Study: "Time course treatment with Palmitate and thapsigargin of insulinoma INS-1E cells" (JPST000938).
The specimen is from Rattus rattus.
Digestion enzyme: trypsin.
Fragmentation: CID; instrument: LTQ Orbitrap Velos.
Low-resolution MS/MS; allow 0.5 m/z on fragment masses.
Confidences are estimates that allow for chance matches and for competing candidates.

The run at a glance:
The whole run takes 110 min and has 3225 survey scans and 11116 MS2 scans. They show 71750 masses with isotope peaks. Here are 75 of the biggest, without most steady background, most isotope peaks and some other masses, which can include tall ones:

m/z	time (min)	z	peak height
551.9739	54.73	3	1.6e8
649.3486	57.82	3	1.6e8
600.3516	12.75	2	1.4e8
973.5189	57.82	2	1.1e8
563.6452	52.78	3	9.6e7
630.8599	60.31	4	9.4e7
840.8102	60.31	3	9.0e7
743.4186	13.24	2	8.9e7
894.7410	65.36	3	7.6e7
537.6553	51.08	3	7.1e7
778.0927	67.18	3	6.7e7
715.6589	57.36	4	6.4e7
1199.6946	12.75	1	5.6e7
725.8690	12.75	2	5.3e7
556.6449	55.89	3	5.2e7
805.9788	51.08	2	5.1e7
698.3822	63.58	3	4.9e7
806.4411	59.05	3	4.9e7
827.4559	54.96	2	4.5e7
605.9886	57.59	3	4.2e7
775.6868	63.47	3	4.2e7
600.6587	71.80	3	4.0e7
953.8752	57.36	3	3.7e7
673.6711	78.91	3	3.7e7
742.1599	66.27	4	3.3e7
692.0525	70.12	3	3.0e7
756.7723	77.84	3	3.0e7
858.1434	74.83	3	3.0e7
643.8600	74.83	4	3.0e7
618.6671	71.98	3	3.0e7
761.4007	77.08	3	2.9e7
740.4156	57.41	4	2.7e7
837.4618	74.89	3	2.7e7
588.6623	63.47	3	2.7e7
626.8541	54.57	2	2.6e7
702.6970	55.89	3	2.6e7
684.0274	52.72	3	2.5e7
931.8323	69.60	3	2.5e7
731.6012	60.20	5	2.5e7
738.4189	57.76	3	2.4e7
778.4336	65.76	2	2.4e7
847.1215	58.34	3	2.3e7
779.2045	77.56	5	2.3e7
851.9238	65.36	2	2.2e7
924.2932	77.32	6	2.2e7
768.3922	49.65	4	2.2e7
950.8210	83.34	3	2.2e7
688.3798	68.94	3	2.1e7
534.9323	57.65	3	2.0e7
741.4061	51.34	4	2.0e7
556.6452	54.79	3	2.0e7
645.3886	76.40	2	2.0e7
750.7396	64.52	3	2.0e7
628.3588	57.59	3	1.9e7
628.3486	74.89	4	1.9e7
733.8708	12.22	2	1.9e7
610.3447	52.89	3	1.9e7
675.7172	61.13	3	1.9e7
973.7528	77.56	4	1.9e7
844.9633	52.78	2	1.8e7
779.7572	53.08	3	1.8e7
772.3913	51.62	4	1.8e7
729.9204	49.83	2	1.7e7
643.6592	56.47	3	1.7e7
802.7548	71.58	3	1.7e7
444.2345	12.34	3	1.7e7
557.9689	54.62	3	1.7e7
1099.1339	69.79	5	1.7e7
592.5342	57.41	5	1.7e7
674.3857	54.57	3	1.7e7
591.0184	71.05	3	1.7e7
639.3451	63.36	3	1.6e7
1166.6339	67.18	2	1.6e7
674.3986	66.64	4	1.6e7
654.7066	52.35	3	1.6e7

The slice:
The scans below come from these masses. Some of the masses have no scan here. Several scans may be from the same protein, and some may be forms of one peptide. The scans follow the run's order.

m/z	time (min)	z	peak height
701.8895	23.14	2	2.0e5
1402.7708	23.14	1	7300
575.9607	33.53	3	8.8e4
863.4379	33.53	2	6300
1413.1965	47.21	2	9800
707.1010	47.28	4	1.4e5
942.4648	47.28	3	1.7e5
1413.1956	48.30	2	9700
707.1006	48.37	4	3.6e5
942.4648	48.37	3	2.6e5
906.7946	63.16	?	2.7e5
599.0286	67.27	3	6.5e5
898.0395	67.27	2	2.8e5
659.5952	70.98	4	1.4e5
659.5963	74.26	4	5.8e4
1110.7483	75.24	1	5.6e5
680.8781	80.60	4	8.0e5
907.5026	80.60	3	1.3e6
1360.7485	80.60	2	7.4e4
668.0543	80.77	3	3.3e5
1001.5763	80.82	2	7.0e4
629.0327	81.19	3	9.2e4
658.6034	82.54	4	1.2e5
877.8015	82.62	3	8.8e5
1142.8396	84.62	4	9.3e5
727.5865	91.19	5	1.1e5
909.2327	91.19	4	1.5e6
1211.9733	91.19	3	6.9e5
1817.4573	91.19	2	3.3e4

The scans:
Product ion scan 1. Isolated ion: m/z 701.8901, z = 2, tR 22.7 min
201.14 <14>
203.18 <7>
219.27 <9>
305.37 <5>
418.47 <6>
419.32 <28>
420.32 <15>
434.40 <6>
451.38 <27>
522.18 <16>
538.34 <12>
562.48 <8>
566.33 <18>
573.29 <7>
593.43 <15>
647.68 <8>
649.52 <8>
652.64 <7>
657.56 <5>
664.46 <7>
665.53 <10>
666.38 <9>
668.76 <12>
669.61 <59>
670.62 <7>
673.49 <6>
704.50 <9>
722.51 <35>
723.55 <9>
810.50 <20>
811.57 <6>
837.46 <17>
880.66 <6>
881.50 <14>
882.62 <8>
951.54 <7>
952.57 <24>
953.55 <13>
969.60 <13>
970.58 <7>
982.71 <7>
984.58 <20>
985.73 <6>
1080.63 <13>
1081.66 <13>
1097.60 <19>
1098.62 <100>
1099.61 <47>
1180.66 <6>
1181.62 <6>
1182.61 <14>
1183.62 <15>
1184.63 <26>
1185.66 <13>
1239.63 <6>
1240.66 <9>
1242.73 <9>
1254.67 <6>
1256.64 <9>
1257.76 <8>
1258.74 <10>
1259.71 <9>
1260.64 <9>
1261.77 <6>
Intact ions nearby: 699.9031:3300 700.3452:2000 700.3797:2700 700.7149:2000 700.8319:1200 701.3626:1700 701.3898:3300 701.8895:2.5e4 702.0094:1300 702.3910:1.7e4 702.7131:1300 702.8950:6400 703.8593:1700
Annotation: y1 +K(itraq8) at 451.38 | y3 +AA at 593.43 | y4 +E at 722.51 | y5 +D at 837.46 | y6 +F at 984.58 | b1 +(itraq8)-N at 419.32 | b2 +F at 566.33 | b4 +DE at 810.50 | b5 +A at 881.50 | b6 +A at 952.57 | y1-NH3 at 434.40 | y4-H2O at 704.50 | b3-NH3 at 664.46 | a2 at 538.34 | y4 13C at 723.55 | b4 13C at 811.57 | b5 13C at 882.62 | b6 13C at 953.55 | y6 13C at 985.73
Best match: (itraq8)-NFDEAAK(itraq8) (high)
From: Cytochrome c oxidase assembly factor 7 (Coa7, A6JYU7, Rattus norvegicus)

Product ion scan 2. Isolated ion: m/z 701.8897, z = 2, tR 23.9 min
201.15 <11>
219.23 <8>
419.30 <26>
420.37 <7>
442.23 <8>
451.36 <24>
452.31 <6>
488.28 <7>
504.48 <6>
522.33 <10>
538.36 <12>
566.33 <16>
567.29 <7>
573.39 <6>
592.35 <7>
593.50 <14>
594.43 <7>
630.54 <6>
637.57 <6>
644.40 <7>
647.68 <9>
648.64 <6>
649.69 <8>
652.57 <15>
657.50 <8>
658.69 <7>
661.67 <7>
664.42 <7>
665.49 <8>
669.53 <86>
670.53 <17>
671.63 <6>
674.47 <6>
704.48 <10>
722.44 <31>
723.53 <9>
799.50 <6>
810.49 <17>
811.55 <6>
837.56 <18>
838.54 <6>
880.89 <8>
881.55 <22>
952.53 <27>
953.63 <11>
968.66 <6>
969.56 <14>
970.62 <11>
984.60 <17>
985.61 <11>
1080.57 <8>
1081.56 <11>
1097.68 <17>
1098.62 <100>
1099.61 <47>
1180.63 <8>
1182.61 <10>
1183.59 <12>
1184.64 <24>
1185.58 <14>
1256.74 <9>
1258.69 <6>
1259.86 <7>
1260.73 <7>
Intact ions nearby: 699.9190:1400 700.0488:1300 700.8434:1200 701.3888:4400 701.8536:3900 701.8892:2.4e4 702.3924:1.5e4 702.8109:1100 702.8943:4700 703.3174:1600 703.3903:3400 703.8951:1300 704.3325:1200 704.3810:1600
Same precursor as scan 1. Shared peaks include that scan's b4, b5, b6, y1, y3, y4, y5 and y6.
Annotation: y1 +K(itraq8) at 451.36 | y2 +A at 522.33 | y3 +A at 593.50 | y4 +E at 722.44 | y5 +D at 837.56 | y6 +F at 984.60 | b1 +(itraq8)-N at 419.30 | b2 +F at 566.33 | b4 +DE at 810.49 | b5 +A at 881.55 | b6 +A at 952.53 | y2-H2O at 504.48 | y4-H2O at 704.48 | b3-NH3 at 664.42 | a2 at 538.36 | b1 13C at 420.37 | y1 13C at 452.31 | b2 13C at 567.29 | y3 13C at 594.43 | y4 13C at 723.53 | b4 13C at 811.55 | y5 13C at 838.54 | b6 13C at 953.63 | y6 13C at 985.61
Best match: (itraq8)-NFDEAAK(itraq8) (high)
From: Cytochrome c oxidase assembly factor 7 (Coa7, A6JYU7, Rattus norvegicus)

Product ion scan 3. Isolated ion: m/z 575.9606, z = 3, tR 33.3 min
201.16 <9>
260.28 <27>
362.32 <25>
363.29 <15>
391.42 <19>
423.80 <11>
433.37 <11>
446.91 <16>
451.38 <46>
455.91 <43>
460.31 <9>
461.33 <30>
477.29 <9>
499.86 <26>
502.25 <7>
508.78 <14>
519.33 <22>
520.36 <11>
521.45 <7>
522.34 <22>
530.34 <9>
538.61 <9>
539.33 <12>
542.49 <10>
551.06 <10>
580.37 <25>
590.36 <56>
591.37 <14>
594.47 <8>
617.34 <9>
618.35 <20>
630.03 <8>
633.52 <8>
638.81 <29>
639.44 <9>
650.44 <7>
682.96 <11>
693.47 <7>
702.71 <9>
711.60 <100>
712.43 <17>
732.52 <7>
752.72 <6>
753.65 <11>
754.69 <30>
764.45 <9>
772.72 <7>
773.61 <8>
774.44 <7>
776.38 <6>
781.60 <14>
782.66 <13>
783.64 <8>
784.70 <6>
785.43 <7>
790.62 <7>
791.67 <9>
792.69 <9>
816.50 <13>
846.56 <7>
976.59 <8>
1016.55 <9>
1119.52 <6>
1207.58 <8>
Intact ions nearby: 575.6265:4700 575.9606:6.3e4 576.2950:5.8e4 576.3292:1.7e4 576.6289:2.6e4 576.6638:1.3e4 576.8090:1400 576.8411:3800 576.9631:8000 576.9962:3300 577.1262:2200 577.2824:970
Annotation: y3 +TSR at 363.29 | y4 +R at 519.33 | y4++ at 260.28 | y6 +FD at 781.60 | y6++ at 391.42 | y7++ +E at 455.91 | y10++ +EPE at 633.52 | b1 +(itraq8)-G at 362.32 | b2 +V at 461.33 | b3 +E at 590.36 | b5 +PE at 816.50 | b8 +EFD at 1207.58 | b11++ +RTS at 776.38 | y4-NH3 at 502.25 | y5-NH3 at 617.34 | y6-NH3 at 764.45 | y7-H2O++ at 446.91 | y9-NH3 at 1119.52 | a2 at 433.37 | b3 13C at 591.37
Best match: (itraq8)-GVEPEEFDRTSR (high)
From: PHD finger protein 24 (Phf24, A0A8I6GMB9, Rattus norvegicus)

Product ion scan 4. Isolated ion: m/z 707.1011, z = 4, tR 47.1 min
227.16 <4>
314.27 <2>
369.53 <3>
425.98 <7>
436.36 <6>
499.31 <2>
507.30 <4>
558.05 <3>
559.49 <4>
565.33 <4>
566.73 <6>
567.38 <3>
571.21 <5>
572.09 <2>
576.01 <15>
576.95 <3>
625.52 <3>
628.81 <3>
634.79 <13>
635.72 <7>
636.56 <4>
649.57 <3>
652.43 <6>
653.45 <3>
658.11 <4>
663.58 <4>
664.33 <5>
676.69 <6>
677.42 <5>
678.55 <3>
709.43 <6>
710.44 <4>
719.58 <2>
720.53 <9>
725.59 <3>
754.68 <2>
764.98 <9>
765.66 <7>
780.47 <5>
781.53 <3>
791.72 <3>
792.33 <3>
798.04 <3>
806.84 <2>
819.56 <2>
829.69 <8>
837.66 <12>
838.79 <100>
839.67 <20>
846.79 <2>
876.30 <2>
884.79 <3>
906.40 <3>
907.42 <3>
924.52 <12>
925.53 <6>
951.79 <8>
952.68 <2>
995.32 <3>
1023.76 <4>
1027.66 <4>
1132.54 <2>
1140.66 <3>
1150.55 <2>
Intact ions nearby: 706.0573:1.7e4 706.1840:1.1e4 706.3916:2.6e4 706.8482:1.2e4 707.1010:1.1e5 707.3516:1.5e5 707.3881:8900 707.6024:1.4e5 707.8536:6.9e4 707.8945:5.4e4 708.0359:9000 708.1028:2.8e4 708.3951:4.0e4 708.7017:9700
Annotation: y3 +FNR at 436.36 | y4 +E at 565.33 | y5 +S at 652.43 | y6 +G at 709.43 | y7 +A at 780.47 | y8 +G at 837.66 | y9 +S at 924.52 | y11 +PE at 1150.55 | y11++ at 576.01 | y12++ +M(ox) at 649.57 | b7++ at 764.98 | b8++ +M(ox) at 838.79 | b12++ at 1023.76 | y8-H2O at 819.56 | b8-H2O++ at 829.69 | y5 13C at 653.45 | y7 13C at 781.53 | y9 13C at 925.53
Best match: (itraq8)-K(itraq8)IYQEEEM(ox)PESGAGSEFNR (high)
From: General transcription factor IIF subunit 1 (Gtf2f1, Q6AY96, Rattus norvegicus)

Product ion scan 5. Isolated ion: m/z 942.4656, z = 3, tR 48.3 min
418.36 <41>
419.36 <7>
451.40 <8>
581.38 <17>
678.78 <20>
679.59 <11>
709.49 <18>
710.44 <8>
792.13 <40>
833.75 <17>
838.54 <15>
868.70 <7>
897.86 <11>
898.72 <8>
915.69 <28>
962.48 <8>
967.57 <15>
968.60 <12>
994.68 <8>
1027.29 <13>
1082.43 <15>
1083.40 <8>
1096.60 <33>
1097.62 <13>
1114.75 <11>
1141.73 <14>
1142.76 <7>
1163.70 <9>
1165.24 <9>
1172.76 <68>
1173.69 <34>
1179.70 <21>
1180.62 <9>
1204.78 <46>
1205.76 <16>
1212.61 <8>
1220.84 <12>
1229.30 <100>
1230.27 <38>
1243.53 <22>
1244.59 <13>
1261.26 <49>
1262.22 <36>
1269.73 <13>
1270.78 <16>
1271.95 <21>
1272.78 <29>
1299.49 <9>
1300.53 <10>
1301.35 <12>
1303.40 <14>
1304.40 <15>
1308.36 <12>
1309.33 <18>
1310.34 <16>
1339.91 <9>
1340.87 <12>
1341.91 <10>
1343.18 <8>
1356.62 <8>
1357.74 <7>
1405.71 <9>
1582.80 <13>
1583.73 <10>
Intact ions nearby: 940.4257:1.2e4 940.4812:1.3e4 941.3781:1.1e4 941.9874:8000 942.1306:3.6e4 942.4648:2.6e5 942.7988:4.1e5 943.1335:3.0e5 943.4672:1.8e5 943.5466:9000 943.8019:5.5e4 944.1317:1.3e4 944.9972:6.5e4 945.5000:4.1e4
Annotation: y1 +K(itraq8) at 451.40 | y4 +FNR at 868.70 | y7 +GSE at 1141.73 | y8 +A at 1212.61 | y9 +G at 1269.73 | y10 +S at 1356.62 | y10++ at 678.78 | y12 +PE at 1582.80 | y12++ at 792.13 | y15++ +EEM(ox) at 994.68 | y18++ +YQE at 1204.78 | b1 +(itraq8)-I at 418.36 | b2 +Y at 581.38 | b3 +Q at 709.49 | b4 +E at 838.54 | b5 +E at 967.57 | b6 +E at 1096.60 | b7 +M(ox) at 1243.53 | b1 13C at 419.36 | b3 13C at 710.44 | b5 13C at 968.60 | b6 13C at 1097.62 | y7 13C at 1142.76 | b7 13C at 1244.59 | y10 13C at 1357.74 | y12 13C at 1583.73
Best match: (itraq8)-IYQEEEM(ox)PESGAGSEFNRK(itraq8) (high)
From: General transcription factor IIF subunit 1 (Gtf2f1, Q6AY96, Rattus norvegicus)

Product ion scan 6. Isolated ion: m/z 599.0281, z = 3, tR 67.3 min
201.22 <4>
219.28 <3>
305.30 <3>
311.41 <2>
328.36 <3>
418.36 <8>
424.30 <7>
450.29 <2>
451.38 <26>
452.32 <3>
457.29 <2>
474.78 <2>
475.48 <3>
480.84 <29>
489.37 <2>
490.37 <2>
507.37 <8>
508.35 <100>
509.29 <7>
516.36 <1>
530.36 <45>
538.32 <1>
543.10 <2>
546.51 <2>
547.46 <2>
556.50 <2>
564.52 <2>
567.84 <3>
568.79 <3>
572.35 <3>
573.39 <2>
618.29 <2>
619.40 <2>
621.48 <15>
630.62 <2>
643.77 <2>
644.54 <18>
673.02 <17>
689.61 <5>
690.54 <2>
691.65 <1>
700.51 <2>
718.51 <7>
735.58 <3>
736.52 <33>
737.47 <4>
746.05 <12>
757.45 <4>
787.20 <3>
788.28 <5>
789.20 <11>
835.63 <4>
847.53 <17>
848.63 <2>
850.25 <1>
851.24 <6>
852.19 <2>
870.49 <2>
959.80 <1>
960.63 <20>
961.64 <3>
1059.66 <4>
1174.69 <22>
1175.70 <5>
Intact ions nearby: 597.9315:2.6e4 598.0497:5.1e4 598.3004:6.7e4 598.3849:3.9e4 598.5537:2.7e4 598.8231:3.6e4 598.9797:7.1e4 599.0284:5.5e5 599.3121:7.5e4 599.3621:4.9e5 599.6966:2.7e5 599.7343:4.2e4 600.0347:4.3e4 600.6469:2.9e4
Annotation: y1 +K(itraq8) at 451.38 | y2 +G at 508.35 | y3 +I at 621.48 | y4 +D at 736.52 | y5 +V at 835.63 | y11++ at 689.61 | b1 +(itraq8)-L at 418.36 | b4 +GGS at 619.40 | b6 +VE at 847.53 | b6++ at 424.30 | b7 +L at 960.63 | b7++ at 480.84 | b8 +V at 1059.66 | b8++ at 530.36 | b9 +D at 1174.69 | b10++ +I at 644.54 | b11++ +G at 673.02 | y2-H2O at 490.37 | b5-H2O at 700.51 | y1 13C at 452.32 | y2 13C at 509.29 | y4 13C at 737.47 | b6 13C at 848.63 | b7 13C at 961.64 | b9 13C at 1175.70
Best match: (itraq8)-LGGSVELVDIGK(itraq8) (high)
From: Cytosolic non-specific dipeptidase (Cndp2, Q6Q0N1, Rattus norvegicus)

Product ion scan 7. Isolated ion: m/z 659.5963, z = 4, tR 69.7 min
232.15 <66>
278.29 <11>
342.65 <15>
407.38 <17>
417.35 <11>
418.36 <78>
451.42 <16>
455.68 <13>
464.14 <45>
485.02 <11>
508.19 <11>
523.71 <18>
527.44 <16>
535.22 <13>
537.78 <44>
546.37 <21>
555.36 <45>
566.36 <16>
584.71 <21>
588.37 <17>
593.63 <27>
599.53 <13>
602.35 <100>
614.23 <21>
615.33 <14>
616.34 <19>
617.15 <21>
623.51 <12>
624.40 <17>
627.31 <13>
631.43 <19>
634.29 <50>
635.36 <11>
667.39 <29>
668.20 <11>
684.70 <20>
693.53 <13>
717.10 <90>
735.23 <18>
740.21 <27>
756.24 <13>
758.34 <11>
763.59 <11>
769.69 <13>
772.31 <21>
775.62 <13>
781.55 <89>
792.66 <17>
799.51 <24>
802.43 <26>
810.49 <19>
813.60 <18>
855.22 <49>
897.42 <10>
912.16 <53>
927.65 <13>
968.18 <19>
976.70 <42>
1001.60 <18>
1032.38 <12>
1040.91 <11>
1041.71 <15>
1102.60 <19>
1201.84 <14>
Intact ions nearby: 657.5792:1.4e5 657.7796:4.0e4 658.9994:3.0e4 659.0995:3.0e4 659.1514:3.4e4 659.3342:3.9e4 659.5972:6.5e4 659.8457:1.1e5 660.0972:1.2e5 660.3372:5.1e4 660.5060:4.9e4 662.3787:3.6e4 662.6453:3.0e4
Annotation: y2 +GR at 232.15 | y5 +STD at 535.22 | y6 +V at 634.29 | y10++ at 566.36 | y12++ +TT at 667.39 | y13++ +V at 717.10 | y14++ +E at 781.55 | y15++ +F at 855.22 | y16++ +N at 912.16 | y17++ +E at 976.70 | y18++ +E at 1040.91 | b1 +(itraq8)-L at 418.36 | b2 +H at 555.36 | b2++ at 278.29 | b3++ +E at 342.65 | b4++ +E at 407.38 | b5++ +N at 464.14 | b6++ +F at 537.78 | b7++ +E at 602.35 | y6-H2O at 616.34 | a2 at 527.44 | b14++ or y9-NH3 at 1001.60 | y6 13C at 635.36
Best match: (itraq8)-LHEENFEVTTLRIDVSTDGR (high)
From: CCA tRNA nucleotidyltransferase 1, mitochondrial (Trnt1, Q4VBH2, Rattus norvegicus)

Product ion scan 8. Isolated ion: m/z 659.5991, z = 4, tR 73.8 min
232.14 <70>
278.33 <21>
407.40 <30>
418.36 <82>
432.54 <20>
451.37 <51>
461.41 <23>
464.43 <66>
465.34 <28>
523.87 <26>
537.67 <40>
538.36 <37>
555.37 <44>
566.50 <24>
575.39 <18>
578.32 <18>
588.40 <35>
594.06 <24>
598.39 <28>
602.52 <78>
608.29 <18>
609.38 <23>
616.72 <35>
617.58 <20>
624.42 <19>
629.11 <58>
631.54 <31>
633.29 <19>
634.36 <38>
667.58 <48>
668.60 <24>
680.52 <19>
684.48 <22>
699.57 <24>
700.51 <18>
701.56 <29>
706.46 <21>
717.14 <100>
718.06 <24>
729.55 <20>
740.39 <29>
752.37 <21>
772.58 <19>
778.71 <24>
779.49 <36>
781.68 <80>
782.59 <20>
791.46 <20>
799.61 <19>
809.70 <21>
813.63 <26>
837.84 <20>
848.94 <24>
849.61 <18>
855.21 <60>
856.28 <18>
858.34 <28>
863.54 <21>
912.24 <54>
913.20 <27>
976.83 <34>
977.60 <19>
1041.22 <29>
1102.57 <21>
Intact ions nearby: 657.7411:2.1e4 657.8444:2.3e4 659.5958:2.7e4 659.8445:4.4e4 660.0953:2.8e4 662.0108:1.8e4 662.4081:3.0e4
The same precursor as scan 7, but 4 min later. Shared peaks include that scan's y10++, y12++, y13++, y14++, y15++, y16++, y17++ and y18++.
Annotation: y2 +GR at 232.14 | y6 at 634.36 | y10++ at 566.50 | y11++ +T at 616.72 | y12++ +T at 667.58 | y13++ +V at 717.14 | y14++ +E at 781.68 | y15++ +F at 855.21 | y16++ +N at 912.24 | y17++ +E at 976.83 | y18++ +E at 1041.22 | y19+++ +H at 740.39 | b1 +(itraq8)-L at 418.36 | b2 +H at 555.37 | b2++ at 278.33 | b3 +E at 684.48 | b4 +E at 813.63 | b4++ at 407.40 | b5++ +N at 464.43 | b7++ +FE at 602.52 | b11++ at 809.70
Best match: (itraq8)-LHEENFEVTTLRIDVSTDGR (fairly high)
From: CCA tRNA nucleotidyltransferase 1, mitochondrial (Trnt1, Q4VBH2, Rattus norvegicus)

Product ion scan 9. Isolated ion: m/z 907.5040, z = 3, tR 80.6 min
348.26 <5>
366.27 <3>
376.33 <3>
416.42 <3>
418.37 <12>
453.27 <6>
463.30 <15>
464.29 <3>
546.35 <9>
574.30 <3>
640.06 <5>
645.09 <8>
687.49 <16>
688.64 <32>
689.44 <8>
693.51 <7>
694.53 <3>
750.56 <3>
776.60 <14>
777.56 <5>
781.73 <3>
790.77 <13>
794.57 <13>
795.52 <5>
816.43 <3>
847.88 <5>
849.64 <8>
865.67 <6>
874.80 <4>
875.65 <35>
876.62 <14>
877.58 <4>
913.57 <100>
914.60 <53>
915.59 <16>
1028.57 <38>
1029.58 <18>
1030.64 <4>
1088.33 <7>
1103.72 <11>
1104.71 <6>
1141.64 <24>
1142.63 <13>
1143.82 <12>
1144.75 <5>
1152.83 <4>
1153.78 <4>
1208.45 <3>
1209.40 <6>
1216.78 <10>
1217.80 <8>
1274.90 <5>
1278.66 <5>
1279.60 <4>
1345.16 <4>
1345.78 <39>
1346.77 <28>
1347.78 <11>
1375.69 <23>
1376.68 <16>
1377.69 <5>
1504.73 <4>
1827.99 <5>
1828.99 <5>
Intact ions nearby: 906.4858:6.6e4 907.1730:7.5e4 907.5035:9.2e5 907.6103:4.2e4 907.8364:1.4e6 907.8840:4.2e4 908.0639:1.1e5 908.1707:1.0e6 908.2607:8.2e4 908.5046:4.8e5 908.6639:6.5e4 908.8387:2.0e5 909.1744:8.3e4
Annotation: y3 +QIR at 416.42 | y6 +AAE at 687.49 | y7 +E at 816.43 | y8 +P at 913.57 | y9 +D at 1028.57 | y10 +L at 1141.64 | y11 +H at 1278.66 | y11++ at 640.06 | y12 +P at 1375.69 | y12++ at 688.64 | y13 +E at 1504.73 | y16 +PLL at 1827.99 | y19++ +FTV at 1088.33 | b1 +(itraq8)-I at 418.37 | b2 +Q at 546.35 | b3 +F at 693.51 | b4 +T at 794.57 | b7 +VPL at 1103.72 | b8 +L at 1216.78 | b9 +E at 1345.78 | b11++ +PH at 790.77 | b4-H2O at 776.60 | b5-H2O at 875.65 | b3 13C at 694.53 | b4 13C at 795.52 | b5-H2O 13C at 876.62 | y9 13C at 1029.58 | b7 13C at 1104.71 | y10 13C at 1142.63 | b8 13C at 1217.80 | y11 13C at 1279.60 | b9 13C at 1346.77 | y12 13C at 1376.68 | y16 13C at 1828.99
Best match: (itraq8)-IQFTVPLLEPHLDPEAAEQIR (high)
From: Protein phosphatase 1 regulatory subunit 1A (Ppp1r1a, P19103, Rattus norvegicus)

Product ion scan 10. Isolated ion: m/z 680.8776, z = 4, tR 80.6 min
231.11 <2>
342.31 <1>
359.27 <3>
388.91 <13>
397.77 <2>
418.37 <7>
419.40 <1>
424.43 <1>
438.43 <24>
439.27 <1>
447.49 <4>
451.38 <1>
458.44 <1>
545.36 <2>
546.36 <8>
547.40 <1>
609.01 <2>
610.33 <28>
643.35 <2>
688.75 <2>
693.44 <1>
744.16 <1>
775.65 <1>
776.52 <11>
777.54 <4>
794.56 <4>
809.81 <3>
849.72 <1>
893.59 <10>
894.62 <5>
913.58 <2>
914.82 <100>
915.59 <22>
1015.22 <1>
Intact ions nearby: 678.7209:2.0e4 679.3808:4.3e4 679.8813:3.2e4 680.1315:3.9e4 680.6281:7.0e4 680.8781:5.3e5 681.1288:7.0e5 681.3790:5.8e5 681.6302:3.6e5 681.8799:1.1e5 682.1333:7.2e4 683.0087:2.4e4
Same neutral mass as scan 9, in a different charge state and at about the same time. Shared peaks include that scan's b1, b2, b3 and b4.
Annotation: y14++ at 809.81 | y16++ +PL at 914.82 | y16+++ at 610.33 | b1 +(itraq8)-I at 418.37 | b2 +Q at 546.36 | b3 +F at 693.44 | b4 +T at 794.56 | b4++ at 397.77 | b5 +V at 893.59 | b5++ at 447.49 | b4-H2O at 776.52 | b4-H2O++ at 388.91 | b5-H2O++ at 438.43 | b1 13C at 419.40 | b2 13C at 547.40 | b5 13C at 894.62
Best match: (itraq8)-IQFTVPLLEPHLDPEAAEQIR (fairly high)
From: Protein phosphatase 1 regulatory subunit 1A (Ppp1r1a, P19103, Rattus norvegicus)

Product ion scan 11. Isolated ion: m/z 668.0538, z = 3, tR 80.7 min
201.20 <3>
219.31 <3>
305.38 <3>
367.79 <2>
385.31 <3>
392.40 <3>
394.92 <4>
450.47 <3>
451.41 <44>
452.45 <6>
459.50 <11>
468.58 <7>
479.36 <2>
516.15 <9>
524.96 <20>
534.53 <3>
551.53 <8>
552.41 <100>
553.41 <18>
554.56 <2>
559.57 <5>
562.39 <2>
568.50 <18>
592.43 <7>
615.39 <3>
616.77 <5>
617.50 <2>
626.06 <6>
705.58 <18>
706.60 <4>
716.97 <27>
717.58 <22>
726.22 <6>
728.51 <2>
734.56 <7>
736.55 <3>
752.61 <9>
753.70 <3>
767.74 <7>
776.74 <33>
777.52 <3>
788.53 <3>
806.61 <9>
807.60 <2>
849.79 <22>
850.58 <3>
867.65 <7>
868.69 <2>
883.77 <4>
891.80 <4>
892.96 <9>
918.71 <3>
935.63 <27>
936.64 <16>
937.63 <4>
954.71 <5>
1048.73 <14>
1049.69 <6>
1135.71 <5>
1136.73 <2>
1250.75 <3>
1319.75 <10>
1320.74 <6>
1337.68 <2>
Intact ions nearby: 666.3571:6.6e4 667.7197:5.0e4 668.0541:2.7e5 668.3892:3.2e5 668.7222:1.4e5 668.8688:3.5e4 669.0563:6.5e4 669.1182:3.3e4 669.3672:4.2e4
Annotation: y1 +K(itraq8) at 451.41 | y2 +T at 552.41 | y4 +SL at 752.61 | y5 +D at 867.65 | y6 +S at 954.71 | b1 +(itraq8)-S at 392.40 | b2 +S at 479.36 | b3 +L at 592.43 | b4 +L at 705.58 | b5 +T at 806.61 | b6 +E at 935.63 | b7 +L at 1048.73 | b7++ at 524.96 | b8 +S at 1135.71 | b8++ at 568.50 | b9 +D at 1250.75 | b9++ at 626.06 | b10 +S at 1337.68 | b11++ +L at 726.22 | b12++ +T at 776.74 | y4-H2O at 734.56 | b5-H2O at 788.53 | b6-H2O++ at 459.50 | b7-H2O++ at 516.15 | b8-H2O++ at 559.57 | b10-H2O at 1319.75 | b11-H2O++ at 716.97 | y1 13C at 452.45 | y2 13C at 553.41 | b4 13C at 706.60 | y4 13C at 753.70 | b5 13C at 807.60 | y5 13C at 868.69 | b6 13C at 936.64 | b8 13C at 1136.73 | b10-H2O 13C at 1320.74
Best match: (itraq8)-SSLLTELSDSLTK(itraq8) (high)
From: Protein UXT (Uxt, Q63ZY7, Rattus norvegicus)

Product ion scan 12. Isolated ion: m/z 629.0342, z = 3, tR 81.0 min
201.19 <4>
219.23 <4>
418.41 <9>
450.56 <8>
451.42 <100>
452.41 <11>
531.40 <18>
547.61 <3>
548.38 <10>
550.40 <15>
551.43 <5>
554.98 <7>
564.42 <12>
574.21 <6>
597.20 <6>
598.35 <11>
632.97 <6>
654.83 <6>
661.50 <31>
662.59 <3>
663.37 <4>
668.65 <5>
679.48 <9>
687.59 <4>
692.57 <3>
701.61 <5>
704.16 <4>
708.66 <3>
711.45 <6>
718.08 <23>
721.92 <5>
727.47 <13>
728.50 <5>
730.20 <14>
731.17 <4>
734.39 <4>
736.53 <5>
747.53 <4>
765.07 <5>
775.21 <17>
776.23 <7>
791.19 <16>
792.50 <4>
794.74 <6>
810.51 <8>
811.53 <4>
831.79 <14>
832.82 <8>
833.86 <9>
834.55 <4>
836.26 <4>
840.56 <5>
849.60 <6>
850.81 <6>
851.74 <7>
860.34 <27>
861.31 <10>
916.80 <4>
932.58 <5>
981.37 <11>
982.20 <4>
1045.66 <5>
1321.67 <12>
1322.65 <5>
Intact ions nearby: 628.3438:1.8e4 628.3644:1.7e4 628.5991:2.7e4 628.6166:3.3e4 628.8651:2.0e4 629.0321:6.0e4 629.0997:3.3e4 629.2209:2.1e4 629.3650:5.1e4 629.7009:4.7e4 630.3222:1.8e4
Annotation: y1 +K(itraq8) at 451.42 | y2 +I at 564.42 | y4 +AG at 692.57 | y10++ at 734.39 | b1 +(itraq8)-L at 418.41 | b2 +I at 531.40 | b4 +SE at 747.53 | b5 +L at 860.34 | b8++ +W(diox)DA at 632.97 | b9 +G at 1321.67 | b9++ at 661.50 | b10++ +I at 718.08 | y1 13C at 452.41 | b5 13C at 861.31 | b9 13C at 1322.65
Best match: (itraq8)-LISELW(diox)DAGIK(itraq8) (fairly high)
From: Histidine--tRNA ligase, cytoplasmic (Hars1, Q4QQV4, Rattus norvegicus)

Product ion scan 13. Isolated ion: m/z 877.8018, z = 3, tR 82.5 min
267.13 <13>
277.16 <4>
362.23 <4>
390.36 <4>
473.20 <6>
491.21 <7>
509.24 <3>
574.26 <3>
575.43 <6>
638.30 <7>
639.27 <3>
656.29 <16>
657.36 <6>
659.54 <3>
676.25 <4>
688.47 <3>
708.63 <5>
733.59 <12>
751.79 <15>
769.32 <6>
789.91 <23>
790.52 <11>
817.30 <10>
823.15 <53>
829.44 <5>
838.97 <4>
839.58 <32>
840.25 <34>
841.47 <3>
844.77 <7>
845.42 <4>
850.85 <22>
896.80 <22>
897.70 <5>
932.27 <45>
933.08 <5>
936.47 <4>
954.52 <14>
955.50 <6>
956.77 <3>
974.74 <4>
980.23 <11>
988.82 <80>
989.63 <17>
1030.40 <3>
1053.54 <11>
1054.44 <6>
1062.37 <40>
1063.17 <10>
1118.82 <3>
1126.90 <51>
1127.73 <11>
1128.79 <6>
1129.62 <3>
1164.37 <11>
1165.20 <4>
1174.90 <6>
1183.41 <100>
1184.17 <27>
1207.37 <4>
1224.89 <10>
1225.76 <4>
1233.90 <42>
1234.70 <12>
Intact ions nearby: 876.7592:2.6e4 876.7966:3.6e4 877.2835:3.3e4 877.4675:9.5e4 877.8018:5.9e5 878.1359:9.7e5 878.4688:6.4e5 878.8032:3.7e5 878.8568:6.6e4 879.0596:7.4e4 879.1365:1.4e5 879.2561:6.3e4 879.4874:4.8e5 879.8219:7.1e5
Annotation: y2 +TM(ox) at 267.13 | y4 +EL at 509.24 | y5 +M(ox) at 656.29 | y6 +I at 769.32 | y8 +NA at 954.52 | y9 +V at 1053.54 | b8++ at 733.59 | b10++ +IV at 839.58 | b11++ +N at 896.80 | b12++ +A at 932.27 | b13++ +I at 988.82 | b14++ +M(ox) at 1062.37 | b15++ +E at 1126.90 | b16++ +L at 1183.41 | b17++ +T at 1233.90 | y3-H2O at 362.23 | y4-H2O at 491.21 | y5-H2O at 638.30 | y8-H2O at 936.47 | b17-H2O++ at 1224.89 | b9++ or y14-H2O++ at 789.91 | y5-H2O 13C at 639.27 | y5 13C at 657.36 | y8 13C at 955.50 | y9 13C at 1054.44
Best match: (itraq8)-ALK(itraq8)NNSNDIVNAIM(ox)ELTM(ox) (high)
From: Nascent polypeptide associated complex subunit alpha (Naca, M0R9L0, Rattus norvegicus)

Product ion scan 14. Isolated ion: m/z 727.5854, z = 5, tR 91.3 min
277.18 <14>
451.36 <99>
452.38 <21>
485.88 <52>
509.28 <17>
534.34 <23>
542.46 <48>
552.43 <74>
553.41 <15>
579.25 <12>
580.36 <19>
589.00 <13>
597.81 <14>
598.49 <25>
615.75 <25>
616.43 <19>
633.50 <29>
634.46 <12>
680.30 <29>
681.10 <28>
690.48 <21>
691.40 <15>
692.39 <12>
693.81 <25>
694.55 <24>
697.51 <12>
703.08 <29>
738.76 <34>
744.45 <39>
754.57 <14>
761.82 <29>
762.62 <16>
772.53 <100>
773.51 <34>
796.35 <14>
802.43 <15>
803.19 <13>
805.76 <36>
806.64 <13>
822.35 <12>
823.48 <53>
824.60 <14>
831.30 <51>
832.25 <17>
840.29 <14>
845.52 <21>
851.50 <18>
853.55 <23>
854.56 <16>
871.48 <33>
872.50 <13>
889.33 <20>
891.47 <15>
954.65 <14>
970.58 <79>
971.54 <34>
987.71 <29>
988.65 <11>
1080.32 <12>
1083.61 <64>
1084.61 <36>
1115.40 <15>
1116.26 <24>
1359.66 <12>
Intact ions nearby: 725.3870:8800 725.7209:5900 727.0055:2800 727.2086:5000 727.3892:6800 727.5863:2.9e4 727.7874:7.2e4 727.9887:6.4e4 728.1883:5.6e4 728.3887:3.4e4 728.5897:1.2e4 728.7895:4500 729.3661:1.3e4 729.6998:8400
Annotation: y1 +K(itraq8) at 451.36 | y2 +T at 552.43 | y4 +GY at 772.53 | y5 +V at 871.48 | y10++ at 703.08 | y11++ +A at 738.76 | y13++ +GQ at 831.30 | b2 +(itraq8)-GF at 509.28 | b3 +A at 580.36 | b5 +DQ at 823.48 | b6 +F at 970.58 | b6++ at 485.88 | b7 +L at 1083.61 | b7++ at 542.46 | b9 +FE at 1359.66 | b14++ at 987.71 | b16++ +GQ at 1080.32 | y3-H2O at 697.51 | y5-H2O at 853.55 | y1 13C at 452.38 | y2 13C at 553.41 | y4 13C at 773.51 | b5 13C at 824.60 | y5 13C at 872.50 | b6 13C at 971.54 | b7 13C at 1084.61
Best match: (itraq8)-GFADQFLFEYSSNYGQAPLPLLVGYTK(itraq8) (high)
From: Vitamin D-binding protein (Gc, P04276, Rattus norvegicus)

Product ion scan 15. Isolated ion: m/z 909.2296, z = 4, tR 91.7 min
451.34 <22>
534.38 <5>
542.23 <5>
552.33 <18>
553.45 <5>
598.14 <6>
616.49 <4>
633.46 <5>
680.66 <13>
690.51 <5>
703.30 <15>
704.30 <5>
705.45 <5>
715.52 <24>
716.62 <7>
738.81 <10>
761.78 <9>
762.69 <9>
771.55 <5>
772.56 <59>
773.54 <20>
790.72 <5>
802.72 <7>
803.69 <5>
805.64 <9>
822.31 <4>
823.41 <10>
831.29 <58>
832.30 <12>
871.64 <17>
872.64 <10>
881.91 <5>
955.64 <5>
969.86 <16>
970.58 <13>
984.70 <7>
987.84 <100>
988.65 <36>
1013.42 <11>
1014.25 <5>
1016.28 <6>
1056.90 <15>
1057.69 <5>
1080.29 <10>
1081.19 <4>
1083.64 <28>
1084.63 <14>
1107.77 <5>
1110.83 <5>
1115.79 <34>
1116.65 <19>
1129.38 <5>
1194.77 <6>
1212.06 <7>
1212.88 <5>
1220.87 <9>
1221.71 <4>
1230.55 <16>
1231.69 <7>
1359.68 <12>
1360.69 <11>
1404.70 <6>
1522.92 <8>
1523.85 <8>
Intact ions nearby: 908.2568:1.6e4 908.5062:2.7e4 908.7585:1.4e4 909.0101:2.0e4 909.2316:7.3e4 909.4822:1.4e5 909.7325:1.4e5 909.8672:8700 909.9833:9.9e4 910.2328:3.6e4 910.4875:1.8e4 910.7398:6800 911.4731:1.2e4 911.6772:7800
The same neutral mass as scan 14, at another charge and at about the same time. Shared peaks include scan 14's b16++, y1, y2, y4, y5, y10++, y11++ and y13++.
Annotation: y1 +K(itraq8) at 451.34 | y2 +T at 552.33 | y3 +Y at 715.52 | y4 +G at 772.56 | y5 +V at 871.64 | y6 +L at 984.70 | y8 +PL at 1194.77 | y8++ at 598.14 | y10++ +PL at 703.30 | y11++ +A at 738.81 | y12++ +Q at 802.72 | y13++ +G at 831.29 | y15++ +NY at 969.86 | y16++ +S at 1013.42 | y17++ +S at 1056.90 | b5 at 823.41 | b6 +F at 970.58 | b7 +L at 1083.64 | b8 +F at 1230.55 | b9 +E at 1359.68 | b9++ at 680.66 | b10 +Y at 1522.92 | b14++ at 987.84 | b15++ +G at 1016.28 | b16++ +Q at 1080.29 | b17++ +A at 1115.79 | b19++ +PL at 1220.87 | y2-H2O at 534.38 | b11++ or b5-H2O at 805.64 | y2 13C at 553.45 | y3 13C at 716.62 | y4 13C at 773.54 | y5 13C at 872.64 | b7 13C at 1084.63 | b8 13C at 1231.69 | b9 13C at 1360.69 | b10 13C at 1523.85
Best match: (itraq8)-GFADQFLFEYSSNYGQAPLPLLVGYTK(itraq8) (high)
From: Vitamin D-binding protein (Gc, P04276, Rattus norvegicus)

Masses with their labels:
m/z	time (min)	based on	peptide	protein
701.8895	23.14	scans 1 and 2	(itraq8)-NFDEAAK(itraq8)	Coa7
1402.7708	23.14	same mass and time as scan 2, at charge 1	(itraq8)-NFDEAAK(itraq8)	Coa7
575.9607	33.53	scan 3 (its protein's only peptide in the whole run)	(itraq8)-GVEPEEFDRTSR	Phf24 (rests on one peptide)
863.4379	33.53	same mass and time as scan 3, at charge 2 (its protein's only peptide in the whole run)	(itraq8)-GVEPEEFDRTSR	Phf24 (rests on one peptide)
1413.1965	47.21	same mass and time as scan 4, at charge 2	(itraq8)-K(itraq8)IYQEEEM(ox)PESGAGSEFNR	Gtf2f1
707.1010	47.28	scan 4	(itraq8)-K(itraq8)IYQEEEM(ox)PESGAGSEFNR	Gtf2f1
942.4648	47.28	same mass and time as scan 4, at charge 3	(itraq8)-K(itraq8)IYQEEEM(ox)PESGAGSEFNR	Gtf2f1
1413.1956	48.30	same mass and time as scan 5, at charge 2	(itraq8)-IYQEEEM(ox)PESGAGSEFNRK(itraq8)	Gtf2f1
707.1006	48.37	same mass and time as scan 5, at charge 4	(itraq8)-IYQEEEM(ox)PESGAGSEFNRK(itraq8)	Gtf2f1
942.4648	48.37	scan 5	(itraq8)-IYQEEEM(ox)PESGAGSEFNRK(itraq8)	Gtf2f1
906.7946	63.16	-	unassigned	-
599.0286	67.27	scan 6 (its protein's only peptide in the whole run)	(itraq8)-LGGSVELVDIGK(itraq8)	Cndp2 (rests on one peptide)
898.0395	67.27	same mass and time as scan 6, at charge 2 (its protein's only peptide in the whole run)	(itraq8)-LGGSVELVDIGK(itraq8)	Cndp2 (rests on one peptide)
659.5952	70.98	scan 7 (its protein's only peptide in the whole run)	(itraq8)-LHEENFEVTTLRIDVSTDGR	Trnt1 (rests on one peptide)
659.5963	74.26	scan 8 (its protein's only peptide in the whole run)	(itraq8)-LHEENFEVTTLRIDVSTDGR	Trnt1 (rests on one peptide)
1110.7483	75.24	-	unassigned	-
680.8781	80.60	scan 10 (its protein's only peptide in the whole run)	(itraq8)-IQFTVPLLEPHLDPEAAEQIR	Ppp1r1a (rests on one peptide)
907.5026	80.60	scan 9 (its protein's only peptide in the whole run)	(itraq8)-IQFTVPLLEPHLDPEAAEQIR	Ppp1r1a (rests on one peptide)
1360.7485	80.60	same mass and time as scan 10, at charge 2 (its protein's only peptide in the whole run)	(itraq8)-IQFTVPLLEPHLDPEAAEQIR	Ppp1r1a (rests on one peptide)
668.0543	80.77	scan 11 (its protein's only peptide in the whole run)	(itraq8)-SSLLTELSDSLTK(itraq8)	Uxt (rests on one peptide)
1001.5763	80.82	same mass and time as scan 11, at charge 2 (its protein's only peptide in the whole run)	(itraq8)-SSLLTELSDSLTK(itraq8)	Uxt (rests on one peptide)
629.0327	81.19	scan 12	(itraq8)-LISELW(diox)DAGIK(itraq8)	Hars1
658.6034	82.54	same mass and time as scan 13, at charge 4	(itraq8)-ALK(itraq8)NNSNDIVNAIM(ox)ELTM(ox)	Naca
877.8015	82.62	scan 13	(itraq8)-ALK(itraq8)NNSNDIVNAIM(ox)ELTM(ox)	Naca
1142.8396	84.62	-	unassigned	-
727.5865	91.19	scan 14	(itraq8)-GFADQFLFEYSSNYGQAPLPLLVGYTK(itraq8)	Gc
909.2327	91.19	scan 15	(itraq8)-GFADQFLFEYSSNYGQAPLPLLVGYTK(itraq8)	Gc
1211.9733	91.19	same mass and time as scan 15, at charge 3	(itraq8)-GFADQFLFEYSSNYGQAPLPLLVGYTK(itraq8)	Gc
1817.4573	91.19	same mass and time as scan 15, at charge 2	(itraq8)-GFADQFLFEYSSNYGQAPLPLLVGYTK(itraq8)	Gc

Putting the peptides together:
- Scans 4 and 5: 2 peptides of General transcription factor IIF subunit 1 (Gtf2f1, Q6AY96, Rattus norvegicus). These scans cover residues 55-74 of its 508 residues.